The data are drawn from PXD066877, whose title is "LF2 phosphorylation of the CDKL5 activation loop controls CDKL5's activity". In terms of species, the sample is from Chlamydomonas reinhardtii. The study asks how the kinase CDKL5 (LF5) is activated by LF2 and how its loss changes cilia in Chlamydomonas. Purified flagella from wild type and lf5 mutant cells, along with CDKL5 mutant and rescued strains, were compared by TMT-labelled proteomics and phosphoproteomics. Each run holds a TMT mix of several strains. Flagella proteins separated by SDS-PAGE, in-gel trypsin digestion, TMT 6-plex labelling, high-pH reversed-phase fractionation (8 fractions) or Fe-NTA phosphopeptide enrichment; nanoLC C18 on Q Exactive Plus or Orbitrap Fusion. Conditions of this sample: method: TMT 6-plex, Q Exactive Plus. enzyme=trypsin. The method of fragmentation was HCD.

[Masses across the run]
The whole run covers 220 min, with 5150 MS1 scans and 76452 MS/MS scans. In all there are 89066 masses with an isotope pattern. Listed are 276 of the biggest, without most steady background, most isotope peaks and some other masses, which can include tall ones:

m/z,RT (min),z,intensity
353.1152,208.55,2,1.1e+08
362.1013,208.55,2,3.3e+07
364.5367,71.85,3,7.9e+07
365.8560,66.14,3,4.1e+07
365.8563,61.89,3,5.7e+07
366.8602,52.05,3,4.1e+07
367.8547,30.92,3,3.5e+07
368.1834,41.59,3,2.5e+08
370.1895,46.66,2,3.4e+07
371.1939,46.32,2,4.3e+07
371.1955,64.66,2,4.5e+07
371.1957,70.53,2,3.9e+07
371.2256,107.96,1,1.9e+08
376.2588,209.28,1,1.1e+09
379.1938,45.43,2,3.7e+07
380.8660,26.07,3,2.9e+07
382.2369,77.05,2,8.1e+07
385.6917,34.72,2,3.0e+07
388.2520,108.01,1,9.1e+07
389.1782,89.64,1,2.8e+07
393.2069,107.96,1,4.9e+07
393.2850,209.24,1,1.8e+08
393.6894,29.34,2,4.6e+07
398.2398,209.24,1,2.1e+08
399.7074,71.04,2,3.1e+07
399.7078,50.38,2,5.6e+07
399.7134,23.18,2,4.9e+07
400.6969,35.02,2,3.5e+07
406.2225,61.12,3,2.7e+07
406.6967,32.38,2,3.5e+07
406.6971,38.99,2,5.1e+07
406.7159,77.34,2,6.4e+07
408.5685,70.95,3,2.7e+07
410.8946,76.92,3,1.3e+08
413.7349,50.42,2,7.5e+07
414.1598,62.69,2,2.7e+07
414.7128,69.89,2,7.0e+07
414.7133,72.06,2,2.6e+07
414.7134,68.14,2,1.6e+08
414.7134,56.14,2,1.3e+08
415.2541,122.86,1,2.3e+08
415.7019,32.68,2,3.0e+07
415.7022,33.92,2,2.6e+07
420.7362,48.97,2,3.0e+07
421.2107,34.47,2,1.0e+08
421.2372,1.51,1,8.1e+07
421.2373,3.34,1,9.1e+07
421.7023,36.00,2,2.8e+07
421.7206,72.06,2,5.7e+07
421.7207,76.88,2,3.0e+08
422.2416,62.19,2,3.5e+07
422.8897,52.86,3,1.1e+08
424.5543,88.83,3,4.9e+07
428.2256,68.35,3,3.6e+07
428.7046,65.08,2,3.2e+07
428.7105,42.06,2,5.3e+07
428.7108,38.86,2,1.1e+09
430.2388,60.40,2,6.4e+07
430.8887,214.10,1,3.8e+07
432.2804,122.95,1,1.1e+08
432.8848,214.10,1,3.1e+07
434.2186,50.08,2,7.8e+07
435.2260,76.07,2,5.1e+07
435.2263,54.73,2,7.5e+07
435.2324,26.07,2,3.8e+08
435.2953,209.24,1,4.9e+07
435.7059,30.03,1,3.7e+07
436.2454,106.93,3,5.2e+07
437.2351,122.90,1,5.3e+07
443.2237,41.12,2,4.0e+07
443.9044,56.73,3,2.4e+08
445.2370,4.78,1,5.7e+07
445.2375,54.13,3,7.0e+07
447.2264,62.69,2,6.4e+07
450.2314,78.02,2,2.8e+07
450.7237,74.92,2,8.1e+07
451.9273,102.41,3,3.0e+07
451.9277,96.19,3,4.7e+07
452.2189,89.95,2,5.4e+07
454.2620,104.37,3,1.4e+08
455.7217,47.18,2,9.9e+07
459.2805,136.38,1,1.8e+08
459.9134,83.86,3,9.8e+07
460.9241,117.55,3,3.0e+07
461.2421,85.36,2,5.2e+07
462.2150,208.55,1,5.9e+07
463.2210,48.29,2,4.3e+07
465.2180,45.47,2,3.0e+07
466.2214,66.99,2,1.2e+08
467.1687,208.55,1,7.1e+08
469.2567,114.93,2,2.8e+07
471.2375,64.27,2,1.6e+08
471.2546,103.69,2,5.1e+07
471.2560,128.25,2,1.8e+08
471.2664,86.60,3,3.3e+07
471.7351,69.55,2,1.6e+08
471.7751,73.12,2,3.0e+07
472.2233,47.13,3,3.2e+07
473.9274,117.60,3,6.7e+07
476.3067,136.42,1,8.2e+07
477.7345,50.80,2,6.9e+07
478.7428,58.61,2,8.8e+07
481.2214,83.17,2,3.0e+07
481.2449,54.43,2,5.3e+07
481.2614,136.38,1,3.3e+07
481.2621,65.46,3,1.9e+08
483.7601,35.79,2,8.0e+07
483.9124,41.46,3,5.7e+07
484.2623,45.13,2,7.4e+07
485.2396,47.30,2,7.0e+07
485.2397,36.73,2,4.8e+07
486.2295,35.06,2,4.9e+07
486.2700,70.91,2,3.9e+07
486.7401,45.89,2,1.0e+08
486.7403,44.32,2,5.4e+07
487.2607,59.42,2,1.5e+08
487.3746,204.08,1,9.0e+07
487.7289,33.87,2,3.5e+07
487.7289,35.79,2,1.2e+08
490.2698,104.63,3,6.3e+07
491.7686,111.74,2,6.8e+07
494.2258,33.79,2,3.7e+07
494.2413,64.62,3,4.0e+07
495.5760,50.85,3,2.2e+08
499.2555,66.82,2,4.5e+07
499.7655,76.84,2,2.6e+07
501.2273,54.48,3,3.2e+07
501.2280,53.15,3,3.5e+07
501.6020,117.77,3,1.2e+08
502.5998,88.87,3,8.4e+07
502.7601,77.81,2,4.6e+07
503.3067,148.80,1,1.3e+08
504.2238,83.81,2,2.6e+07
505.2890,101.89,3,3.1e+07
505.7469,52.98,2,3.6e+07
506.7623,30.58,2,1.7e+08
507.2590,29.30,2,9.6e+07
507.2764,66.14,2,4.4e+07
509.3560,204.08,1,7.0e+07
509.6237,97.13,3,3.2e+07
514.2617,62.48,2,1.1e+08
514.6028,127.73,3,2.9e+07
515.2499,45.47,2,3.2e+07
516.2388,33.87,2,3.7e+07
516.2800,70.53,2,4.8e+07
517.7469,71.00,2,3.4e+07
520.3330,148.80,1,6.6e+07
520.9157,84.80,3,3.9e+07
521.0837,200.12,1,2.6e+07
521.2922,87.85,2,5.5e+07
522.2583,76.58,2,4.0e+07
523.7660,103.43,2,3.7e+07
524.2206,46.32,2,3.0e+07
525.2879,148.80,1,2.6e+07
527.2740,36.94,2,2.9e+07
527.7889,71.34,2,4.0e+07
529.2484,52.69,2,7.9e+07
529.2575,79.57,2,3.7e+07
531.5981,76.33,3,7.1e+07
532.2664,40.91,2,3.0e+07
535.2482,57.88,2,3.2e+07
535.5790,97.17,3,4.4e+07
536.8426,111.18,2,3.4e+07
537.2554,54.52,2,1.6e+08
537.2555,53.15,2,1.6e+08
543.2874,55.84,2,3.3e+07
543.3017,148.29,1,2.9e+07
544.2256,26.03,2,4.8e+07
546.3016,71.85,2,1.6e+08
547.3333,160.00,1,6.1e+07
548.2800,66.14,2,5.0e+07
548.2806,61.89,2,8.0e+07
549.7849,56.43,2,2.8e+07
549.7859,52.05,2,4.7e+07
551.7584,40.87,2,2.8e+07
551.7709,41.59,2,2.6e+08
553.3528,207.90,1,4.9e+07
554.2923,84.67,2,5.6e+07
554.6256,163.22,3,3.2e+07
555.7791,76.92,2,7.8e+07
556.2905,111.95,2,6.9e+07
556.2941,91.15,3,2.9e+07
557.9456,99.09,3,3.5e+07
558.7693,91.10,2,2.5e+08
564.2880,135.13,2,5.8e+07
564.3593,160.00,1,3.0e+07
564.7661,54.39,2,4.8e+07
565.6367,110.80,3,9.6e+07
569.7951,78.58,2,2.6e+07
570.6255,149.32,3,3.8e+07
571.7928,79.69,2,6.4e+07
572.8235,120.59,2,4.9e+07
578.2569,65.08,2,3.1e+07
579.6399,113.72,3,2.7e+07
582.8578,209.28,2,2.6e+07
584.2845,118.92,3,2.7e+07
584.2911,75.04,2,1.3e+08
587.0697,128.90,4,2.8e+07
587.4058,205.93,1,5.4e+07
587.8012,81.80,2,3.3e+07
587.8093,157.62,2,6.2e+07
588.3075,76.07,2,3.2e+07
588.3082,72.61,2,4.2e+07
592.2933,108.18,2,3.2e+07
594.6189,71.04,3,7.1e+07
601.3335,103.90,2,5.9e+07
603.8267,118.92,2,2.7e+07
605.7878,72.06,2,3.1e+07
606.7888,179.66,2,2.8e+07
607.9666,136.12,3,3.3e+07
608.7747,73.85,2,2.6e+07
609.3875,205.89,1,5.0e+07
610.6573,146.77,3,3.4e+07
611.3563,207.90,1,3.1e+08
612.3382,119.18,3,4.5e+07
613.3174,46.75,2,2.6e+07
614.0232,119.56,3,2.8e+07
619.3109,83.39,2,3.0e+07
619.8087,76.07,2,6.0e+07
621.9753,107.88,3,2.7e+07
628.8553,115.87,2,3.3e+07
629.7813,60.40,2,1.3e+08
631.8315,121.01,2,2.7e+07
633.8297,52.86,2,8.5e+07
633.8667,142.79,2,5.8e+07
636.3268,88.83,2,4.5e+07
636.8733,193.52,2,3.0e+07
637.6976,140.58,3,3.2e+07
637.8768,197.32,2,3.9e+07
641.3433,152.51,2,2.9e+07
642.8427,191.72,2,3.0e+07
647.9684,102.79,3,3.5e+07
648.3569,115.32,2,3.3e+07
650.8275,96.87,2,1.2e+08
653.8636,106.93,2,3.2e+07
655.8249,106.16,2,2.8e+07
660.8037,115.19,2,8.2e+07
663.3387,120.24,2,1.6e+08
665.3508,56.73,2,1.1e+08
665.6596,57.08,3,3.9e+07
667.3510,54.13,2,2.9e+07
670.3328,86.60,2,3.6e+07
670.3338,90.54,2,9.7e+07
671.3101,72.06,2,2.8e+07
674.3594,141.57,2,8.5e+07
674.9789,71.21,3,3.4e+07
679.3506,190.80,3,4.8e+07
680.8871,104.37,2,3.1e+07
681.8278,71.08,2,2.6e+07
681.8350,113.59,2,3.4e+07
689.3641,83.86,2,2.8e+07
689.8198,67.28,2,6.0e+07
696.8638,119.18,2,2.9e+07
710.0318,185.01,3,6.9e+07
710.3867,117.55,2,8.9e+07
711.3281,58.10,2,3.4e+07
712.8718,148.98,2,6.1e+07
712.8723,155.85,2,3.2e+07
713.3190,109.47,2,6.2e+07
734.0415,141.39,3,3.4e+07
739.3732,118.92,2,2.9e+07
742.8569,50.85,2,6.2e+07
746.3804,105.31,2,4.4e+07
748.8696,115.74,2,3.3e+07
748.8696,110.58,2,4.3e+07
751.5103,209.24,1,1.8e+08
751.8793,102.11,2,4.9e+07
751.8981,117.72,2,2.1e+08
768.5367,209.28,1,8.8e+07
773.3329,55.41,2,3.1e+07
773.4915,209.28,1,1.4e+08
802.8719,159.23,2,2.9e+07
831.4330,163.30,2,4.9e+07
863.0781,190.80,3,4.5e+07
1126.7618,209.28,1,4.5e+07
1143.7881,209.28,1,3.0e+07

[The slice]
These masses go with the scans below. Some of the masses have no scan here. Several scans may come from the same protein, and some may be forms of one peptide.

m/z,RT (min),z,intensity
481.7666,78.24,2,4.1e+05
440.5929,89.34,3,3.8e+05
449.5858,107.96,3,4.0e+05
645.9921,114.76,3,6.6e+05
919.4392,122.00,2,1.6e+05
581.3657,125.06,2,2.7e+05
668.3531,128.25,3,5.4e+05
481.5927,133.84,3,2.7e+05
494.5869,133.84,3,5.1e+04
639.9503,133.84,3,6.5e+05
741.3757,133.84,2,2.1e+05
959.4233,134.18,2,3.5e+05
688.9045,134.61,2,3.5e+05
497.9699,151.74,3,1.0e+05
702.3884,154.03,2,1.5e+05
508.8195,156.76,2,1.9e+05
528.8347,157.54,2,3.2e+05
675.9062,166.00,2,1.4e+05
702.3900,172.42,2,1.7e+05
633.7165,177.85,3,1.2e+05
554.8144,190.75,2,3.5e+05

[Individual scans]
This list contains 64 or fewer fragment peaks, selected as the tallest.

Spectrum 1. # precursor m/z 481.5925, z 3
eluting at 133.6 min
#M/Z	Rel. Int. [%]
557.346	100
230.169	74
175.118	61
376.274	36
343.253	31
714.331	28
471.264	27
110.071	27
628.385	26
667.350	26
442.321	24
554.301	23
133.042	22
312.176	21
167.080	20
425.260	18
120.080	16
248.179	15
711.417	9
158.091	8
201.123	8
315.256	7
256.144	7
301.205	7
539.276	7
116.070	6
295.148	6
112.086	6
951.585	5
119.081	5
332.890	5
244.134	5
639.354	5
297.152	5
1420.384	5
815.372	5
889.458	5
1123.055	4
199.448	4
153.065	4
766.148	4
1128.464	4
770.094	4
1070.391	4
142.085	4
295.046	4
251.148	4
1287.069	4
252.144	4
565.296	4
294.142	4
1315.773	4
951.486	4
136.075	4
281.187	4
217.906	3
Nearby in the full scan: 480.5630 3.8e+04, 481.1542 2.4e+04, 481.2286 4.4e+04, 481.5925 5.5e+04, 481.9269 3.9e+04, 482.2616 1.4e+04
Possible sequences:
  [+229.1629]-LVDATC[+57.0215]ELHR	99%
Interpreted peaks: immonium H at 110.071, immonium R-17 at 112.086, immonium C(cam) at 133.042, y1-17 at 158.091, y1 at 175.118, tag ion at 230.169, internal LH at 251.148, y2-17 at 295.148, y2 at 312.176, a1 at 315.256, b1 at 343.253, y3 at 425.260, b2 at 442.321, y4 at 554.301, b3 at 557.346, b4 at 628.385, b5-18 at 711.417, y5 at 714.331, y6 at 815.372, b6 at 889.458

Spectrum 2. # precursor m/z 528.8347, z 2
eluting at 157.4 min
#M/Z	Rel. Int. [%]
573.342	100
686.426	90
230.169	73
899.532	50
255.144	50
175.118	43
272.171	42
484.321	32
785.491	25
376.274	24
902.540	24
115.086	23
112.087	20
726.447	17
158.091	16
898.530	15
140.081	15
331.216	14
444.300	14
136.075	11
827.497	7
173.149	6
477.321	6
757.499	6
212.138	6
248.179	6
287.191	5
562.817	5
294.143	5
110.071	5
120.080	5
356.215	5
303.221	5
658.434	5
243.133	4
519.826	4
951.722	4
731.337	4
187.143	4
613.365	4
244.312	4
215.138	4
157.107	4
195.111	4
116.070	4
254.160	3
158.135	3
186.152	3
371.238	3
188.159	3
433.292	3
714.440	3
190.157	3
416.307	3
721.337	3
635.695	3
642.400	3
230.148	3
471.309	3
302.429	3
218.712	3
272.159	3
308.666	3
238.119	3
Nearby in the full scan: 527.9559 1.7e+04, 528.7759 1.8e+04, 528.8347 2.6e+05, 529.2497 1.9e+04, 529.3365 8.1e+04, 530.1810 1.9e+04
Possible sequences:
  [+229.1629]-TLELVPR	99%
Interpreted peaks: immonium R-17 at 112.087, y1-18 at 157.107, y1-17 at 158.091, y1 at 175.118, internal LE-28 at 215.138, tag ion at 230.169, internal LE at 243.133, y2-18 at 254.160, y2-17 at 255.144, y2 at 272.171, a1 at 303.221, b1 at 331.216, internal LEL at 356.215, y3 at 371.238, a2 at 416.307, b2 at 444.300, y4 at 484.321, parent-18^2 at 519.826, b3 at 573.342, y5 at 613.365, a4 at 658.434, b4 at 686.426, y6 at 726.447, a5 at 757.499, b5 at 785.491

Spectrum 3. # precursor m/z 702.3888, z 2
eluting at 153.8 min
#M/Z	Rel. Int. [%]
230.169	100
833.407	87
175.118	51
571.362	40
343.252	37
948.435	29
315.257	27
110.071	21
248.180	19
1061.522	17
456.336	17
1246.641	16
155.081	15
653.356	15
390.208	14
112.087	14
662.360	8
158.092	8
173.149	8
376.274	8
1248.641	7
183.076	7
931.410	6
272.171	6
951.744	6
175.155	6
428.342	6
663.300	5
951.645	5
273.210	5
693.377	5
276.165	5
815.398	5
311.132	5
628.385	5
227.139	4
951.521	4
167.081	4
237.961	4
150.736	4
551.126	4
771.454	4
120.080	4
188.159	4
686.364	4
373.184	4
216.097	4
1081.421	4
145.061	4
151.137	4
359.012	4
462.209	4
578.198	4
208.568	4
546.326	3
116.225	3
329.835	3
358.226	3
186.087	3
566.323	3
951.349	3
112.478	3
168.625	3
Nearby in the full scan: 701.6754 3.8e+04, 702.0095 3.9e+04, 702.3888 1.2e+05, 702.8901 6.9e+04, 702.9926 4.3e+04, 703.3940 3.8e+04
Possible sequences:
  [+229.1629]-LIN[+0.9840]GLSGENTR	99%
Interpreted peaks: immonium R-17 at 112.087, internal SG at 145.061, y1-17 at 158.092, y1 at 175.118, internal NT at 216.097, tag ion at 230.169, y2 at 276.165, a1 at 315.257, b1 at 343.252, y3-17 at 373.184, y3 at 390.208, a2 at 428.342, b2 at 456.336, b3 at 571.362, b4 at 628.385, y6 at 663.300, parent-18^2 at 693.377, y8-18 at 815.398, y8 at 833.407, y9-17 at 931.410, y9 at 948.435, y10 at 1061.522

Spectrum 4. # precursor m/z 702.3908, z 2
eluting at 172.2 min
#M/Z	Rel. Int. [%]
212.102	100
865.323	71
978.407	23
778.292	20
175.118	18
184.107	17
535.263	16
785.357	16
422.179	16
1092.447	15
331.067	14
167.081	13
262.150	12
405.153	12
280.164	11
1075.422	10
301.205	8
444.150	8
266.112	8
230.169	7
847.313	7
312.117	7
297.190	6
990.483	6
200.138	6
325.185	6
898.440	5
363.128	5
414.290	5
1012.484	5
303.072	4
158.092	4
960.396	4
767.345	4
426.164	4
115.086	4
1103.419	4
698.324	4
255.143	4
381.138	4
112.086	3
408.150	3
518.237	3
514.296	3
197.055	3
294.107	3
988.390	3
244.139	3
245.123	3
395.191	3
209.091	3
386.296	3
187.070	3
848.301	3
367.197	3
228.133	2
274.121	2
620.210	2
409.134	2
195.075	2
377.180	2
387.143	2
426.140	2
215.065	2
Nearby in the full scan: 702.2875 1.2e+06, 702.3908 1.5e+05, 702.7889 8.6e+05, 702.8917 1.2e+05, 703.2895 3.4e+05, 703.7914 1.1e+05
Possible sequences:
  [+229.1629]-AIPTYDELPR	90%
Interpreted peaks: immonium R-17 at 112.086, y1-17 at 158.092, y1 at 175.118, tag ion at 230.169, y2-17 at 255.143, b1 at 301.205, a2 at 386.296, b2 at 414.290, y4 at 514.296, y8 at 990.483

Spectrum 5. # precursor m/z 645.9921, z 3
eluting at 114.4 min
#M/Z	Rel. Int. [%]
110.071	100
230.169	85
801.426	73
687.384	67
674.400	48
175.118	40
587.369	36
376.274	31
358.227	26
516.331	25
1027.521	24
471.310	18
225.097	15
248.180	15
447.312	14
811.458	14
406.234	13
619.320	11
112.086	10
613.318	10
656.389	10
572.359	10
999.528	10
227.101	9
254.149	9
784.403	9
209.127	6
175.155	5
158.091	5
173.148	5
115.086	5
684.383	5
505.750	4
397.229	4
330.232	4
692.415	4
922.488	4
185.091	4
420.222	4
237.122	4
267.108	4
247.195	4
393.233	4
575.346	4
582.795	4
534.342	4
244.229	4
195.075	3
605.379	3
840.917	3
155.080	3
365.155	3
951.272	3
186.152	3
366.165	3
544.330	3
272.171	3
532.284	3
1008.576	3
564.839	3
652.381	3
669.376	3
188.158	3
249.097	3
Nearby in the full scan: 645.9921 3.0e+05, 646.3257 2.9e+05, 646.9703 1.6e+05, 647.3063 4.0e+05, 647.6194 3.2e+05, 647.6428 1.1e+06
Possible sequences:
  [+229.1629]-QLTDNPEHS[+79.9663]ASAK[+229.1629]	60%
  [+229.1629]-QLTDNPEHSAS[+79.9663]AK[+229.1629]	35%
The doubt is over which residue is modified.
Interpreted peaks (first sequence): immonium H at 110.071, internal PE at 227.101, tag ion at 230.169, internal EH-18 at 249.097, internal EH at 267.108, a1 at 330.232, b1 at 358.227, y1 at 376.274, y6-98^2 at 406.234, y2 at 447.312, b2 at 471.310, y3-18 at 516.331, y3 at 534.342, b3 at 572.359, b8^2 at 582.795, y4-18 at 587.369, y4 at 605.379, b4-18 at 669.376, y5-98 at 674.400, b4 at 687.384, b5-17 at 784.403, b5 at 801.426, y6-98 at 811.458, a7 at 999.528, b7 at 1027.521

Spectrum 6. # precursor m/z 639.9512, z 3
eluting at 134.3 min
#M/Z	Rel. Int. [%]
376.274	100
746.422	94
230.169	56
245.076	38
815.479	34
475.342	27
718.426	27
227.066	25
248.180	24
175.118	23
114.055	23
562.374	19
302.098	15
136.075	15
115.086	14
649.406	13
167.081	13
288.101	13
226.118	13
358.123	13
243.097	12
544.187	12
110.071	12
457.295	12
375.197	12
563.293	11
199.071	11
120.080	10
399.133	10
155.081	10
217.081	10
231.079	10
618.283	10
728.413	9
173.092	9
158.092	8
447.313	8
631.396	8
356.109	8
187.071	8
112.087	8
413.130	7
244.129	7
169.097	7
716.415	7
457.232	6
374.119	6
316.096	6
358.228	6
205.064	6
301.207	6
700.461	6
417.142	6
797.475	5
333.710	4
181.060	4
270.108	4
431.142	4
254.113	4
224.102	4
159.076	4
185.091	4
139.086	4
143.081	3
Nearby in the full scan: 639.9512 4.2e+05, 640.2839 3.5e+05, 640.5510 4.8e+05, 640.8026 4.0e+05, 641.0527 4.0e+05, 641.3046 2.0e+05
Possible sequences:
  [+42.0106]-AEDEGM[+15.9949]TAAAPS[+79.9663]SSVK[+229.1629]	90%
  [+42.0106]-AEDEGM[+15.9949]TAAAPSS[+79.9663]SVK[+229.1629]	10%
The doubt is over which residue is modified.
Interpreted peaks (first sequence): b1 at 114.055, internal TAA-18 at 226.118, tag ion at 230.169, b2 at 243.097, internal TAA at 244.129, internal DEG at 302.098, internal EDE-18 at 356.109, b3 at 358.123, internal EDE at 374.119, y1 at 376.274, internal EDEG at 431.142, y6^2 at 457.232, y2 at 475.342, b5 at 544.187, y3 at 562.374, y4-18 at 631.396, y4 at 649.406, y5-98 at 718.426, y6-98 at 815.479

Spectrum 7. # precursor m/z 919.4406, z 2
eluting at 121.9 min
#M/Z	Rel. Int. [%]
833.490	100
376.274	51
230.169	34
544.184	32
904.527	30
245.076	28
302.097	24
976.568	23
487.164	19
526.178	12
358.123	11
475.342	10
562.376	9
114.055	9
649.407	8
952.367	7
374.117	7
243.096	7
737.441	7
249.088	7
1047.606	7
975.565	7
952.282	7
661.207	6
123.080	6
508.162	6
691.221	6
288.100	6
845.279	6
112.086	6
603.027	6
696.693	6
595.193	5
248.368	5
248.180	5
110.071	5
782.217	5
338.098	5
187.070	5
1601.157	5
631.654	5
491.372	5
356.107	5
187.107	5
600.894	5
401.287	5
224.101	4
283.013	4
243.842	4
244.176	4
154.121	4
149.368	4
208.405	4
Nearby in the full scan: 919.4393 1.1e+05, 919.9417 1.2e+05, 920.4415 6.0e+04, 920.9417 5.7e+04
Compared with scan 6, the neutral mass is about 79.97 Da lighter. The peaks in common include that scan's b1, b2, b3, b5, y1, y2, y3 and y4.
Possible sequences:
  [+42.0106]-AEDEGM[+15.9949]TAAAPSSSVK[+229.1629]	99%
Interpreted peaks: b1 at 114.055, internal EG at 187.070, internal SV at 187.107, tag ion at 230.169, b2 at 243.096, internal ED at 245.076, internal M[+15.9949]T at 249.088, internal DEG at 302.097, internal EDE-18 at 356.107, b3 at 358.123, internal EDE at 374.117, y1 at 376.274, y2 at 475.342, b4 at 487.164, b5-18 at 526.178, b5 at 544.184, y3 at 562.376, y4 at 649.407, b6 at 691.221, y6 at 833.490, y7 at 904.527, y8 at 975.565

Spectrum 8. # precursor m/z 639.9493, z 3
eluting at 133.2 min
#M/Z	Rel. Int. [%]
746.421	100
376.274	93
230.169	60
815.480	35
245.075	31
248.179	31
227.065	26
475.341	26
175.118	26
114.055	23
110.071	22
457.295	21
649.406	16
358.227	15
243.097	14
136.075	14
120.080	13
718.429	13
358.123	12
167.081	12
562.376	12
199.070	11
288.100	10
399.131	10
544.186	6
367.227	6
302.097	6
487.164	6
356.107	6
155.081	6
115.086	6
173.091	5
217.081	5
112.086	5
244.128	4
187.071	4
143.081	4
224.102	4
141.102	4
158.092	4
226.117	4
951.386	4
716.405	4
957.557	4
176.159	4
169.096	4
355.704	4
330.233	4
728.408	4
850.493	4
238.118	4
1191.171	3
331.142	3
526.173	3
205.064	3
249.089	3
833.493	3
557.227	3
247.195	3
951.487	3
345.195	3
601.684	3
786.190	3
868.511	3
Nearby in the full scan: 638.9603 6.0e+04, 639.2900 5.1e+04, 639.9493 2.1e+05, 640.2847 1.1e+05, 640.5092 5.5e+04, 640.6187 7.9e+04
The same precursor as scan 6. Recurring here: scan 6's b1, b2, b3, b5, y1, y2, y3 and y4.
Possible sequences:
  [+42.0106]-AEDEGM[+15.9949]TAAAPS[+79.9663]SSVK[+229.1629]	90%
Interpreted peaks: b1 at 114.055, internal TAA-18 at 226.117, tag ion at 230.169, b2 at 243.097, internal TAA at 244.128, internal DEG at 302.097, b3 at 358.123, y1 at 376.274, y2 at 475.341, b4 at 487.164, b5-18 at 526.173, b5 at 544.186, y3 at 562.376, y4 at 649.406, y5-98 at 718.429, y6-98 at 815.480, y8-98 at 957.557

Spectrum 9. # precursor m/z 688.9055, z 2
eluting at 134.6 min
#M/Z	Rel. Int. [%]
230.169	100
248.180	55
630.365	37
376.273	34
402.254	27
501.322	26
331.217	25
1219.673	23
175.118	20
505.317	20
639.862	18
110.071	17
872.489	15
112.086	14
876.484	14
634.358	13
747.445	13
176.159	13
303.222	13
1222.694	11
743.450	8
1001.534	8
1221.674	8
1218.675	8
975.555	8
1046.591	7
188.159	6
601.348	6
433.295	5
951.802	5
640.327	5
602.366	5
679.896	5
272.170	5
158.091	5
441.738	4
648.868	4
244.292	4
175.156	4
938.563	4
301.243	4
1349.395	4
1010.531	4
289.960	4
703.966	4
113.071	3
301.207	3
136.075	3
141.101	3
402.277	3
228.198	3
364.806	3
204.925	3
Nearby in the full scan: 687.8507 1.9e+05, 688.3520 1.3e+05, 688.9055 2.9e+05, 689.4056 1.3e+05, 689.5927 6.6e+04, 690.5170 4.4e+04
Possible sequences:
  [+229.1629]-TAVEIEEK[+229.1629]	99%
Interpreted peaks: tag ion at 230.169, a1 at 303.222, b1 at 331.217, y1 at 376.273, b2 at 402.254, b3 at 501.322, y2 at 505.317, a4 at 602.366, b4 at 630.365, y3 at 634.358, parent-18^2 at 679.896, b5 at 743.450, y4 at 747.445, b6 at 872.489, y5 at 876.484, y6 at 975.555, b7 at 1001.534, y7 at 1046.591

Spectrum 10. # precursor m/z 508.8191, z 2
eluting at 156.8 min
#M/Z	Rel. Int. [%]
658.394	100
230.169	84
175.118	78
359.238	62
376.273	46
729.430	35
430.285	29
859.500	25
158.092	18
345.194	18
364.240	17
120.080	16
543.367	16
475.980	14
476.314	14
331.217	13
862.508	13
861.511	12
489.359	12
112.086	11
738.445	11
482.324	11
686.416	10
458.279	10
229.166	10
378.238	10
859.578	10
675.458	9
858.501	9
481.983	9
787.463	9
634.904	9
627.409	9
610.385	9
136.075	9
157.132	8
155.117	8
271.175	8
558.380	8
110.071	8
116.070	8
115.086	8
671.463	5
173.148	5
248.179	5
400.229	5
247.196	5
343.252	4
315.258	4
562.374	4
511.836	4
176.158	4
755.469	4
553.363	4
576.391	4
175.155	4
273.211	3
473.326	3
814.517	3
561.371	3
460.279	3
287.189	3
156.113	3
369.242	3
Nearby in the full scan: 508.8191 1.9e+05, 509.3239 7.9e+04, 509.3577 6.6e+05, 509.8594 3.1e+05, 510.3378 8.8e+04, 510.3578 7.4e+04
Possible sequences:
  [+229.1629]-TVLDAIR	70%
  [+229.1629]-TVLDALR	25%
The sequence fits with Ile and with Leu.
Interpreted peaks (first sequence): immonium R-17 at 112.086, y1-17 at 158.092, y1 at 175.118, tag ion at 230.169, y2-17 at 271.175, b1 at 331.217, y3 at 359.238, b2 at 430.285, b3 at 543.367, b4 at 658.394, y6 at 686.416, b5 at 729.430

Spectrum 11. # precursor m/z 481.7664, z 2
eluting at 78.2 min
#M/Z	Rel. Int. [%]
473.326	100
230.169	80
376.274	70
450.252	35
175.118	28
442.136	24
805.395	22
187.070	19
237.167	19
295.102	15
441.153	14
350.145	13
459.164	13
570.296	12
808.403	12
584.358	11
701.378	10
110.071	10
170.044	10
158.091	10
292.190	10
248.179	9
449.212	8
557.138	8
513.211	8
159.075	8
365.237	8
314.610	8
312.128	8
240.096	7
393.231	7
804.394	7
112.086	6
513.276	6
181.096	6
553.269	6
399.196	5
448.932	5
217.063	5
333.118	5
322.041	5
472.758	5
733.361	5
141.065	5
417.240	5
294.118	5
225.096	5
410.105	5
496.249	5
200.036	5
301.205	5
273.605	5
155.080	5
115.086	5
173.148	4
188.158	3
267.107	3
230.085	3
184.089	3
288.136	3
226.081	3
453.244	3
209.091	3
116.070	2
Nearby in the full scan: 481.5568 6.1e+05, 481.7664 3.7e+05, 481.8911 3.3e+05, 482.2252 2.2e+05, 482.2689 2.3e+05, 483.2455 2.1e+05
Possible sequences:
  [+229.1629]-YGPPGSR	95%
Interpreted peaks: immonium R-17 at 112.086, y1-17 at 158.091, y1 at 175.118, tag ion at 230.169, a1 at 365.237, b1 at 393.231, y4-17 at 399.196, b2 at 450.252, parent-18^2 at 472.758, y5-17 at 496.249, y5 at 513.276, y6-17 at 553.269, y6 at 570.296, b5 at 701.378

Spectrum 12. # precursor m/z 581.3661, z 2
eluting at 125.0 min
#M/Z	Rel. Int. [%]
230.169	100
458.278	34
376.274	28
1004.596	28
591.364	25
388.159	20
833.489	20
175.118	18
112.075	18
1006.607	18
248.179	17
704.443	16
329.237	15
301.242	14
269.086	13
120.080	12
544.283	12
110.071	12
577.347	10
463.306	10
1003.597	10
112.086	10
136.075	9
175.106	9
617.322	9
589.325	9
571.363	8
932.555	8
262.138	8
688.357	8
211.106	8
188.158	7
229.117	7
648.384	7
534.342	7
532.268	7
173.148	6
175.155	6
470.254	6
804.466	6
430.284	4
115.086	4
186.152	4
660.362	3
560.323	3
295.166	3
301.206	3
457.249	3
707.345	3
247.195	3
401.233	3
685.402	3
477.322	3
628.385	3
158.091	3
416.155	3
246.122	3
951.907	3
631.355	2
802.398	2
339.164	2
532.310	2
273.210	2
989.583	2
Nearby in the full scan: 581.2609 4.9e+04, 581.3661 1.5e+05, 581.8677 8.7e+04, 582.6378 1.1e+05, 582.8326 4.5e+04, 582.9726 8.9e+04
Possible sequences:
  [+229.1629]-VEIGGTK[+229.1629]	99%
Interpreted peaks: tag ion at 230.169, a1 at 301.242, b1 at 329.237, y1 at 376.274, a2 at 430.284, b2 at 458.278, y2 at 477.322, y3 at 534.342, b3 at 571.363, y4 at 591.364, b4 at 628.385, b5 at 685.402, y5 at 704.443, y6 at 833.489

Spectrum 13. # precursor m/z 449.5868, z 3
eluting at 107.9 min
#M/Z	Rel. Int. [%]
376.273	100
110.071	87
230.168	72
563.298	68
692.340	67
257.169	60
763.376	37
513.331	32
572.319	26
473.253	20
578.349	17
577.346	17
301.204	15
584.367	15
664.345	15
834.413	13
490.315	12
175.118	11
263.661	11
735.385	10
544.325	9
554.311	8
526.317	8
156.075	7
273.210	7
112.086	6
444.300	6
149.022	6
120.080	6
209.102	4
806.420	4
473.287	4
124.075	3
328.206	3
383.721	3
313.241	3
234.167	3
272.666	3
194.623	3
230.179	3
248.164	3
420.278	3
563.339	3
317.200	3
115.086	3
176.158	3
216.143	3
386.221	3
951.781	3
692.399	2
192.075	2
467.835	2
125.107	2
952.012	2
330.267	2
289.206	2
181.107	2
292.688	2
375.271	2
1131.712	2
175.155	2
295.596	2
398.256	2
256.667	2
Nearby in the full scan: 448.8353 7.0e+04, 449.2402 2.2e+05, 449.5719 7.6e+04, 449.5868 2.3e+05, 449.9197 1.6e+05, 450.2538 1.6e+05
Possible sequences:
  [+229.1629]-AFDEAAHK[+229.1629]	99%
Interpreted peaks: immonium H at 110.071, immonium F at 120.080, internal AH-28 at 181.107, internal AH at 209.102, tag ion at 230.168, y2^2 at 257.169, a1 at 273.210, y3^2 at 292.688, b1 at 301.204, y4^2 at 328.206, y1 at 376.273, y5-18^2 at 383.721, a2 at 420.278, y2 at 513.331, b3 at 563.298, y3 at 584.367, a4 at 664.345, b4 at 692.340, a5 at 735.385, b5 at 763.376, a6 at 806.420, b6 at 834.413

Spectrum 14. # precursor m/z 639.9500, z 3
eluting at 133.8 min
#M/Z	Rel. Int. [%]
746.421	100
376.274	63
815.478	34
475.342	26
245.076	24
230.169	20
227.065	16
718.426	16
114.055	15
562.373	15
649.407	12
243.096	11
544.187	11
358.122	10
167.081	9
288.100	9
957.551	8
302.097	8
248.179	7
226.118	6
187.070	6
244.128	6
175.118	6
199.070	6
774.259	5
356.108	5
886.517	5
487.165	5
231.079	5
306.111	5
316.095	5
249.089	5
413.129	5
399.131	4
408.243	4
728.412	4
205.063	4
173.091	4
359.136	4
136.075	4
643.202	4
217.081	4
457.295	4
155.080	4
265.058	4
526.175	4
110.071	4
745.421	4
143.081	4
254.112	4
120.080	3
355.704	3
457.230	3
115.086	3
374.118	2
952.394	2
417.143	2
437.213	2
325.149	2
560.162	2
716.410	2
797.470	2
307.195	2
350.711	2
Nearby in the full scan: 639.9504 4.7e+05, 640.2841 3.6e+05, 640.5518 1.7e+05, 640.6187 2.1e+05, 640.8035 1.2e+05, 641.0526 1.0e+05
The same precursor as scan 8. The peaks in common include that scan's b2, b3, b4, b5, y1, y2, y3 and y4.
Possible sequences:
  [+42.0106]-AEDEGM[+15.9949]TAAAPS[+79.9663]SSVK[+229.1629]	95%
Interpreted peaks: b1 at 114.055, internal AA-28 at 115.086, internal AA at 143.081, internal TA-18 at 155.080, internal TA at 173.091, internal EG at 187.070, internal GM[+15.9949] at 205.063, internal ED-28 at 217.081, internal TAA-18 at 226.118, internal ED-18 at 227.065, tag ion at 230.169, internal M[+15.9949]T-18 at 231.079, b2 at 243.096, internal TAA at 244.128, internal ED at 245.076, internal M[+15.9949]T at 249.089, internal PS[+79.9663] at 265.058, internal GM[+15.9949]T-18 at 288.100, internal DEG at 302.097, internal GM[+15.9949]T at 306.111, internal EDE-18 at 356.108, b3 at 358.122, internal EDE at 374.118, y1 at 376.274, y6-98^2 at 408.243, y6^2 at 457.230, y2 at 475.342, b4 at 487.165, b5-18 at 526.175, b5 at 544.187, y3 at 562.373, y4 at 649.407, y5-98 at 718.426, b7-18 at 774.259, y6-98 at 815.478, y7-98 at 886.517, y8-98 at 957.551

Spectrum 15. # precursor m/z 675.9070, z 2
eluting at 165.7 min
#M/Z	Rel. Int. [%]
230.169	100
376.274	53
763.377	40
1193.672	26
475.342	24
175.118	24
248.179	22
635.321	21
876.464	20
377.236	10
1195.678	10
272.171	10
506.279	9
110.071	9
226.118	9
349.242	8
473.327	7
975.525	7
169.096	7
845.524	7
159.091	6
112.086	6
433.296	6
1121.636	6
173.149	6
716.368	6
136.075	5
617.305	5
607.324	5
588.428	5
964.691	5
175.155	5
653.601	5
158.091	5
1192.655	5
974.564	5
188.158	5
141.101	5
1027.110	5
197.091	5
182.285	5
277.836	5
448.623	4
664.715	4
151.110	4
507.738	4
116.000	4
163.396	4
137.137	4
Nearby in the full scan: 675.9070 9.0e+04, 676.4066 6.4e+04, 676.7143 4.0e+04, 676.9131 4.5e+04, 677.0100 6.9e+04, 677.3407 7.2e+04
Possible sequences:
  [+229.1629]-FEEQIVK[+229.1629]	99%
Interpreted peaks: tag ion at 230.169, a1 at 349.242, y1 at 376.274, b1 at 377.236, y2 at 475.342, b2 at 506.279, y3 at 588.428, a3 at 607.324, b3-18 at 617.305, b3 at 635.321, b4 at 763.377, y5 at 845.524, b5 at 876.464, y6 at 974.564, b6 at 975.525

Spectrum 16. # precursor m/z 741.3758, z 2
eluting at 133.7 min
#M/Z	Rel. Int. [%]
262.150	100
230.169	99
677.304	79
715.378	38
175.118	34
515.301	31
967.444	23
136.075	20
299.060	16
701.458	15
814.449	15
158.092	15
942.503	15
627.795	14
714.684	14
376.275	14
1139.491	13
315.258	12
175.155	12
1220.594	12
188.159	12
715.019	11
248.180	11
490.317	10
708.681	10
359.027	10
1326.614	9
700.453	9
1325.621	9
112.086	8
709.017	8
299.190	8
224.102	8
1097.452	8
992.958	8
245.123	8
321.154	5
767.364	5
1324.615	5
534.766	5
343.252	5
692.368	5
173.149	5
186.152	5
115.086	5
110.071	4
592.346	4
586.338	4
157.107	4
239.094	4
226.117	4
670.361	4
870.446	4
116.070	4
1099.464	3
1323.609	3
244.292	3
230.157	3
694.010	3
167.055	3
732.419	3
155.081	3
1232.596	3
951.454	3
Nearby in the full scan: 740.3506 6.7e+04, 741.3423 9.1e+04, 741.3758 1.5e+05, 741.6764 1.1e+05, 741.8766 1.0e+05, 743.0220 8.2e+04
Possible sequences:
  [+229.1629]-IGDAEVQYDSR	99%
Interpreted peaks: immonium R-17 at 112.086, immonium Y at 136.075, y1-18 at 157.107, y1-17 at 158.092, y1 at 175.118, tag ion at 230.169, y2-17 at 245.123, y2 at 262.150, a1 at 315.258, b1 at 343.252, b3 at 515.301, b4 at 586.338, b5 at 715.378, y6 at 767.364, b6 at 814.449, b7 at 942.503, y8 at 967.444, y10 at 1139.491, b9 at 1220.594

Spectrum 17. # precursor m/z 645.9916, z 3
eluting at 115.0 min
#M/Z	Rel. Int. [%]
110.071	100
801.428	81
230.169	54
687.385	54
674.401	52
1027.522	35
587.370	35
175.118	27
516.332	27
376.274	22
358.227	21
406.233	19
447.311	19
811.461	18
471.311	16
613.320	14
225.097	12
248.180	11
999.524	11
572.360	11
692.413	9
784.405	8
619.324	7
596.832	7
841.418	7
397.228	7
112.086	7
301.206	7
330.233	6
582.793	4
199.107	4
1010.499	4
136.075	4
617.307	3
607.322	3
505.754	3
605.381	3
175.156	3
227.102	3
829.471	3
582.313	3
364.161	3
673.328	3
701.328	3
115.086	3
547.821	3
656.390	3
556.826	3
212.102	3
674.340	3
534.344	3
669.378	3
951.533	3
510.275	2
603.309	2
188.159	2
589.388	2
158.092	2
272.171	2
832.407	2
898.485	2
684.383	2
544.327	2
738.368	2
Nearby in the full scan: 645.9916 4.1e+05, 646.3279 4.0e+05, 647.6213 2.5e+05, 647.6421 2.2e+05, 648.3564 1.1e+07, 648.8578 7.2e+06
Possible sequences:
  [+229.1629]-QLTDNPEHS[+79.9663]ASAK[+229.1629]	95%
Interpreted peaks: immonium H at 110.071, internal PE-28 at 199.107, internal NP at 212.102, internal PE at 227.102, tag ion at 230.169, a1 at 330.233, b1 at 358.227, internal PEH at 364.161, y1 at 376.274, y6-98^2 at 406.233, y2 at 447.311, b2 at 471.311, y3-18 at 516.332, y3 at 534.344, b3 at 572.360, b8^2 at 582.793, y4-18 at 587.370, y4 at 605.381, b9-98^2 at 617.307, b4-18 at 669.378, y5-98 at 674.401, b4 at 687.385, b5-17 at 784.405, b5 at 801.428, y6-98 at 811.461, b6 at 898.485, a7 at 999.524, b7-17 at 1010.499, b7 at 1027.522

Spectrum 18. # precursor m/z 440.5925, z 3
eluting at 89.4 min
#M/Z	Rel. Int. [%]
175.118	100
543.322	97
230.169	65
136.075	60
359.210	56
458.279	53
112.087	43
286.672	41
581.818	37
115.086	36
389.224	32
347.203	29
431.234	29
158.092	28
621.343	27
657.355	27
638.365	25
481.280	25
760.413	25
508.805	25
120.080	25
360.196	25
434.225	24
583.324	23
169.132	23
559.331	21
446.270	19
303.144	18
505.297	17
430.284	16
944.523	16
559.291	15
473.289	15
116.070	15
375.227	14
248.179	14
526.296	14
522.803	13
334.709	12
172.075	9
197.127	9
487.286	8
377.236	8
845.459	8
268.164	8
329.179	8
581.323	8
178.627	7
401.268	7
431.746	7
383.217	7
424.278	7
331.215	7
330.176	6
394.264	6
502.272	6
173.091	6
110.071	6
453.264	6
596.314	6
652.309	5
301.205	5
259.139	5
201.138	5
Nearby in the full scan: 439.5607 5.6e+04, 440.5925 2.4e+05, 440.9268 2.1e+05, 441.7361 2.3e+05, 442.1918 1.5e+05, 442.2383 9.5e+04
Possible sequences:
  [+229.1629]-EVYRPVATR	99%
Interpreted peaks: immonium R-17 at 112.087, immonium Y at 136.075, y1-17 at 158.092, internal PV-28 at 169.132, internal AT at 173.091, y1 at 175.118, internal PV at 197.127, tag ion at 230.169, y2-17 at 259.139, internal PVA at 268.164, y3-17 at 330.176, a1 at 331.215, y3 at 347.203, b1 at 359.210, b4^2 at 389.224, a2 at 430.284, y7^2 at 431.746, y4 at 446.270, b2 at 458.279, y8^2 at 481.280, b6^2 at 487.286, b7^2 at 522.803, y5-17 at 526.296, y5 at 543.322, b3 at 621.343, b4-17 at 760.413, y7-17 at 845.459, y8-17 at 944.523

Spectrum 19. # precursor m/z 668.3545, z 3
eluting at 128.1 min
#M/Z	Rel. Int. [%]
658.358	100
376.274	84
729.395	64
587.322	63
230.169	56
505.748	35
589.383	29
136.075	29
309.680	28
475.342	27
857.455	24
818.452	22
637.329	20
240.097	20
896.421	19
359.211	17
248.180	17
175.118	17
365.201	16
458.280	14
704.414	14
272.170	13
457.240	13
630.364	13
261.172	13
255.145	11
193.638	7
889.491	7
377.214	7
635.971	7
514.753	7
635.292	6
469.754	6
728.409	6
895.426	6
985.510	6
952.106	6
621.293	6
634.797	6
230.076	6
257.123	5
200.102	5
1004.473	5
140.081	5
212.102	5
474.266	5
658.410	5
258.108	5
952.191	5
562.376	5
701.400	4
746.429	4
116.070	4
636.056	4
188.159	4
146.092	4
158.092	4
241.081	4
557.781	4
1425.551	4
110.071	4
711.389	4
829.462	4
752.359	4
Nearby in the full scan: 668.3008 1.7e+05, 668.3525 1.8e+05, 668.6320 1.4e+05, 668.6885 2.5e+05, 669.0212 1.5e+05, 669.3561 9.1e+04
Possible sequences:
  [+229.1629]-EVEAAQQEANDNVK[+229.1629]	99%
Interpreted peaks: internal AQ at 200.102, internal ND at 230.076, tag ion at 230.169, internal QE-18 at 240.097, internal QQ at 257.123, internal QE at 258.108, b1 at 359.211, y1 at 376.274, b2 at 458.280, y2 at 475.342, b3 at 587.322, y3 at 589.383, a4 at 630.364, b4 at 658.358, a5 at 701.400, y4 at 704.414, b5-18 at 711.389, b5 at 729.395, y5 at 818.452, a6 at 829.462, b6 at 857.455, y6 at 889.491, b7 at 985.510

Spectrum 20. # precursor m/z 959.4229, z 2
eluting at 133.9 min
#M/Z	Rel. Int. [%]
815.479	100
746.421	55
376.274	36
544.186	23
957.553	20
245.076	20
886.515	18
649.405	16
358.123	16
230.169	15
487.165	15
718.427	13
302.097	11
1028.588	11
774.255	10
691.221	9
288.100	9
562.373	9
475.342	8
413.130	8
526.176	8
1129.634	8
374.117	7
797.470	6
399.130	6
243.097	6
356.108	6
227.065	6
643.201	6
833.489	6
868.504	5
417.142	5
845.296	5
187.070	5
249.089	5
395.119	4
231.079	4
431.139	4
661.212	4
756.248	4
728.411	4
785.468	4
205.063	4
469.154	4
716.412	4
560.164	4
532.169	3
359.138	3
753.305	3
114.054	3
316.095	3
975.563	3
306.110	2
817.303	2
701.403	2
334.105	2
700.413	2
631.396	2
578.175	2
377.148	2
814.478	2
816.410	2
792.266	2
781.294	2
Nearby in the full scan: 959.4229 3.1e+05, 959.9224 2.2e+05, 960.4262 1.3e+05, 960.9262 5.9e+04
The same neutral mass as scan 6, in a different charge state and at about the same time. Recurring here: scan 6's b1, b2, b3, b5, y1, y2, y3 and y4.
Possible sequences:
  [+42.0106]-AEDEGM[+15.9949]TAAAPS[+79.9663]SSVK[+229.1629]	95%
Interpreted peaks: b1 at 114.054, internal EG at 187.070, internal GM[+15.9949] at 205.063, internal ED-18 at 227.065, tag ion at 230.169, internal M[+15.9949]T-18 at 231.079, b2 at 243.097, internal ED at 245.076, internal M[+15.9949]T at 249.089, internal GM[+15.9949]T-18 at 288.100, internal DEG at 302.097, internal GM[+15.9949]T at 306.110, internal EGM[+15.9949]-18 at 316.095, internal EGM[+15.9949] at 334.105, internal EDE-18 at 356.108, b3 at 358.123, internal EDE at 374.117, y1 at 376.274, internal GM[+15.9949]TA at 377.148, internal EDEG at 431.139, b4-18 at 469.154, y2 at 475.342, b4 at 487.165, b5-18 at 526.176, b5 at 544.186, y3 at 562.373, y4-18 at 631.396, y4 at 649.405, b6 at 691.221, y5-98 at 718.427, b7-18 at 774.255, b7 at 792.266, y6-98 at 815.479, y5 at 816.410, b8-18 at 845.296, y7-98 at 886.515, y8-98 at 957.553, y9-98 at 1028.588, y10-98 at 1129.634

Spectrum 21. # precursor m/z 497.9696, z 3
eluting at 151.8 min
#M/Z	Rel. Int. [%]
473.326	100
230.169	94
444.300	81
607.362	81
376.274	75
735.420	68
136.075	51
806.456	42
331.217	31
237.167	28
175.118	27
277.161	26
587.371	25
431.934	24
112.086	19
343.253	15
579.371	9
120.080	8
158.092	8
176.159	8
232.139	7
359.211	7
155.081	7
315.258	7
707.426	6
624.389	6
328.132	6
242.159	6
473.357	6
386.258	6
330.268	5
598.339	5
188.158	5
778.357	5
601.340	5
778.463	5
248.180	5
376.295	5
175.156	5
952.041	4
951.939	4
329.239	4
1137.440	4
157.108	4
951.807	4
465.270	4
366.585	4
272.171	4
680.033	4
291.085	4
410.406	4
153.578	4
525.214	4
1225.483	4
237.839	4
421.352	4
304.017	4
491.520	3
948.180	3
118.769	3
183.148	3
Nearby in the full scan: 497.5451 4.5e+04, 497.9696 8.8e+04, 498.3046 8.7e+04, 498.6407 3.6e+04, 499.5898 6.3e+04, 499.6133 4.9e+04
Possible sequences:
  [+229.1629]-TIYQAVNPK[+229.1629]	99%
Interpreted peaks: immonium Y at 136.075, tag ion at 230.169, y2^2 at 237.167, b1 at 331.217, y1 at 376.274, b2 at 444.300, y2 at 473.326, a3 at 579.371, y3 at 587.371, b3 at 607.362, a4 at 707.426, b4 at 735.420, a5 at 778.463, b5 at 806.456

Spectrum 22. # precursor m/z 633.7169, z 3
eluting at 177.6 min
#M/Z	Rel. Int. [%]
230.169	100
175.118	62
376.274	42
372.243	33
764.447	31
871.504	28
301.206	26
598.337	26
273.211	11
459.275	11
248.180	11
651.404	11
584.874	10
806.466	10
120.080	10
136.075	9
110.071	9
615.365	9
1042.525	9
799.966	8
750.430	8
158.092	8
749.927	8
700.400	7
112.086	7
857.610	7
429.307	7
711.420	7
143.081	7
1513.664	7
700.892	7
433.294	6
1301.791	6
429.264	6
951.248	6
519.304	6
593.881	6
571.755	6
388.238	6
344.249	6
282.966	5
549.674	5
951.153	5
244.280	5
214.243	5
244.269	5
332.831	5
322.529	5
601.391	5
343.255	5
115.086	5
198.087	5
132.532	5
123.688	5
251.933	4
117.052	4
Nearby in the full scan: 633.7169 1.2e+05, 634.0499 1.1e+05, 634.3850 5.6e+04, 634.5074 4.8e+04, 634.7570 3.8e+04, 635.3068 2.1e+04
Possible sequences:
  [+229.1629]-AAPELSEDK[+229.1629]VLLR	99%
Interpreted peaks: immonium R-17 at 112.086, y1-17 at 158.092, y1 at 175.118, tag ion at 230.169, a1 at 273.211, b1 at 301.206, a2 at 344.249, b2 at 372.243, y5^2 at 429.307, b4 at 598.337, y9^2 at 651.404, b5 at 711.420, b10^2 at 749.927, b10^2 iso1 at 750.430, y11^2 at 764.447, y12^2 at 799.966, b11^2 at 806.466, y5 at 857.610, b8 at 1042.525, y9 at 1301.791

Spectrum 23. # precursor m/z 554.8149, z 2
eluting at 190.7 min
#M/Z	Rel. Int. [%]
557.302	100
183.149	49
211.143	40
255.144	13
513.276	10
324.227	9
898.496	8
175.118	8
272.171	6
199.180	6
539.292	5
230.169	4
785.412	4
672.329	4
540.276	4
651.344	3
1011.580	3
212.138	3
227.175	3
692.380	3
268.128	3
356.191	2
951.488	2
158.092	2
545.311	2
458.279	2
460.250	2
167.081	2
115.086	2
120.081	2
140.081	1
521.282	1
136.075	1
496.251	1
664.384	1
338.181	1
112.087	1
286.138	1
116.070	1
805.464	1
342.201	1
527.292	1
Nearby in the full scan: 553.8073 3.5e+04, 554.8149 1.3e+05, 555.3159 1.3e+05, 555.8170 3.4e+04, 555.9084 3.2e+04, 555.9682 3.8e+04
Possible sequences:
  [+229.1629]-LDSFLER	90%
Interpreted peaks: immonium R-17 at 112.087, immonium F at 120.081, y1-17 at 158.092, y1 at 175.118, tag ion at 230.169, b2 at 458.279, b3 at 545.311, y5 at 651.344, a4 at 664.384, b4 at 692.380, b5 at 805.464

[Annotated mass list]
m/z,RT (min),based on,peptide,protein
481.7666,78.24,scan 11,[+229.1629]-YGPPGSR,ODA4
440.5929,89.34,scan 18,[+229.1629]-EVYRPVATR,ODA4
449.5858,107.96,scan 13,[+229.1629]-AFDEAAHK[+229.1629],ODA4
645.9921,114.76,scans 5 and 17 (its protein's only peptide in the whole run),[+229.1629]-QLTDNPEHS[+79.9663]ASAK[+229.1629],non-specific serine/threonine protein kinase (A8INH4) (rests on one peptide)
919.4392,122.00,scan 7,[+42.0106]-AEDEGM[+15.9949]TAAAPSSSVK[+229.1629],ODA4
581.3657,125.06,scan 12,[+229.1629]-VEIGGTK[+229.1629],ODA4
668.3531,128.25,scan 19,[+229.1629]-EVEAAQQEANDNVK[+229.1629],ODA4
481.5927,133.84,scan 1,[+229.1629]-LVDATC[+57.0215]ELHR,ODA4
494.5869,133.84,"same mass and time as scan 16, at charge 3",[+229.1629]-IGDAEVQYDSR,ODA4
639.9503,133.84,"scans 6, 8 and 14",[+42.0106]-AEDEGM[+15.9949]TAAAPS[+79.9663]SSVK[+229.1629],ODA4
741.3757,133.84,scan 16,[+229.1629]-IGDAEVQYDSR,ODA4
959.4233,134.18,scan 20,[+42.0106]-AEDEGM[+15.9949]TAAAPS[+79.9663]SSVK[+229.1629],ODA4
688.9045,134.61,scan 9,[+229.1629]-TAVEIEEK[+229.1629],ODA4
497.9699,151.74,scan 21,[+229.1629]-TIYQAVNPK[+229.1629],ODA4
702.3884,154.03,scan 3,[+229.1629]-LIN[+0.9840]GLSGENTR,ODA4
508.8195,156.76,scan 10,[+229.1629]-TVLDAIR (I or L uncertain),ODA4
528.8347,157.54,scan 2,[+229.1629]-TLELVPR,ODA4
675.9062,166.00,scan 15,[+229.1629]-FEEQIVK[+229.1629],ODA4
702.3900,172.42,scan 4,[+229.1629]-AIPTYDELPR,ODA4
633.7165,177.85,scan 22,[+229.1629]-AAPELSEDK[+229.1629]VLLR,ODA4
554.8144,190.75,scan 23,[+229.1629]-LDSFLER,ODA4

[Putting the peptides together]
- Scans 1, 2, 3, 4, 6, 7, 8, 9, 10, 11, 12, 13, 14, 15, 16, 18, 19, 20, 21, 22 and 23: 17 peptides of Dynein beta chain, flagellar outer arm (ODA4, Q39565). These scans cover residues 2-17, 283-296, 421-427, 447-453, 1062-1068, 1747-1756, 1990-1996, 2109-2121, 2150-2156, 2161-2168, 2226-2234, 2584-2590, 2701-2710, 3405-3415, 3593-3603, 3705-3712 and 3728-3736 of its 4568 residues.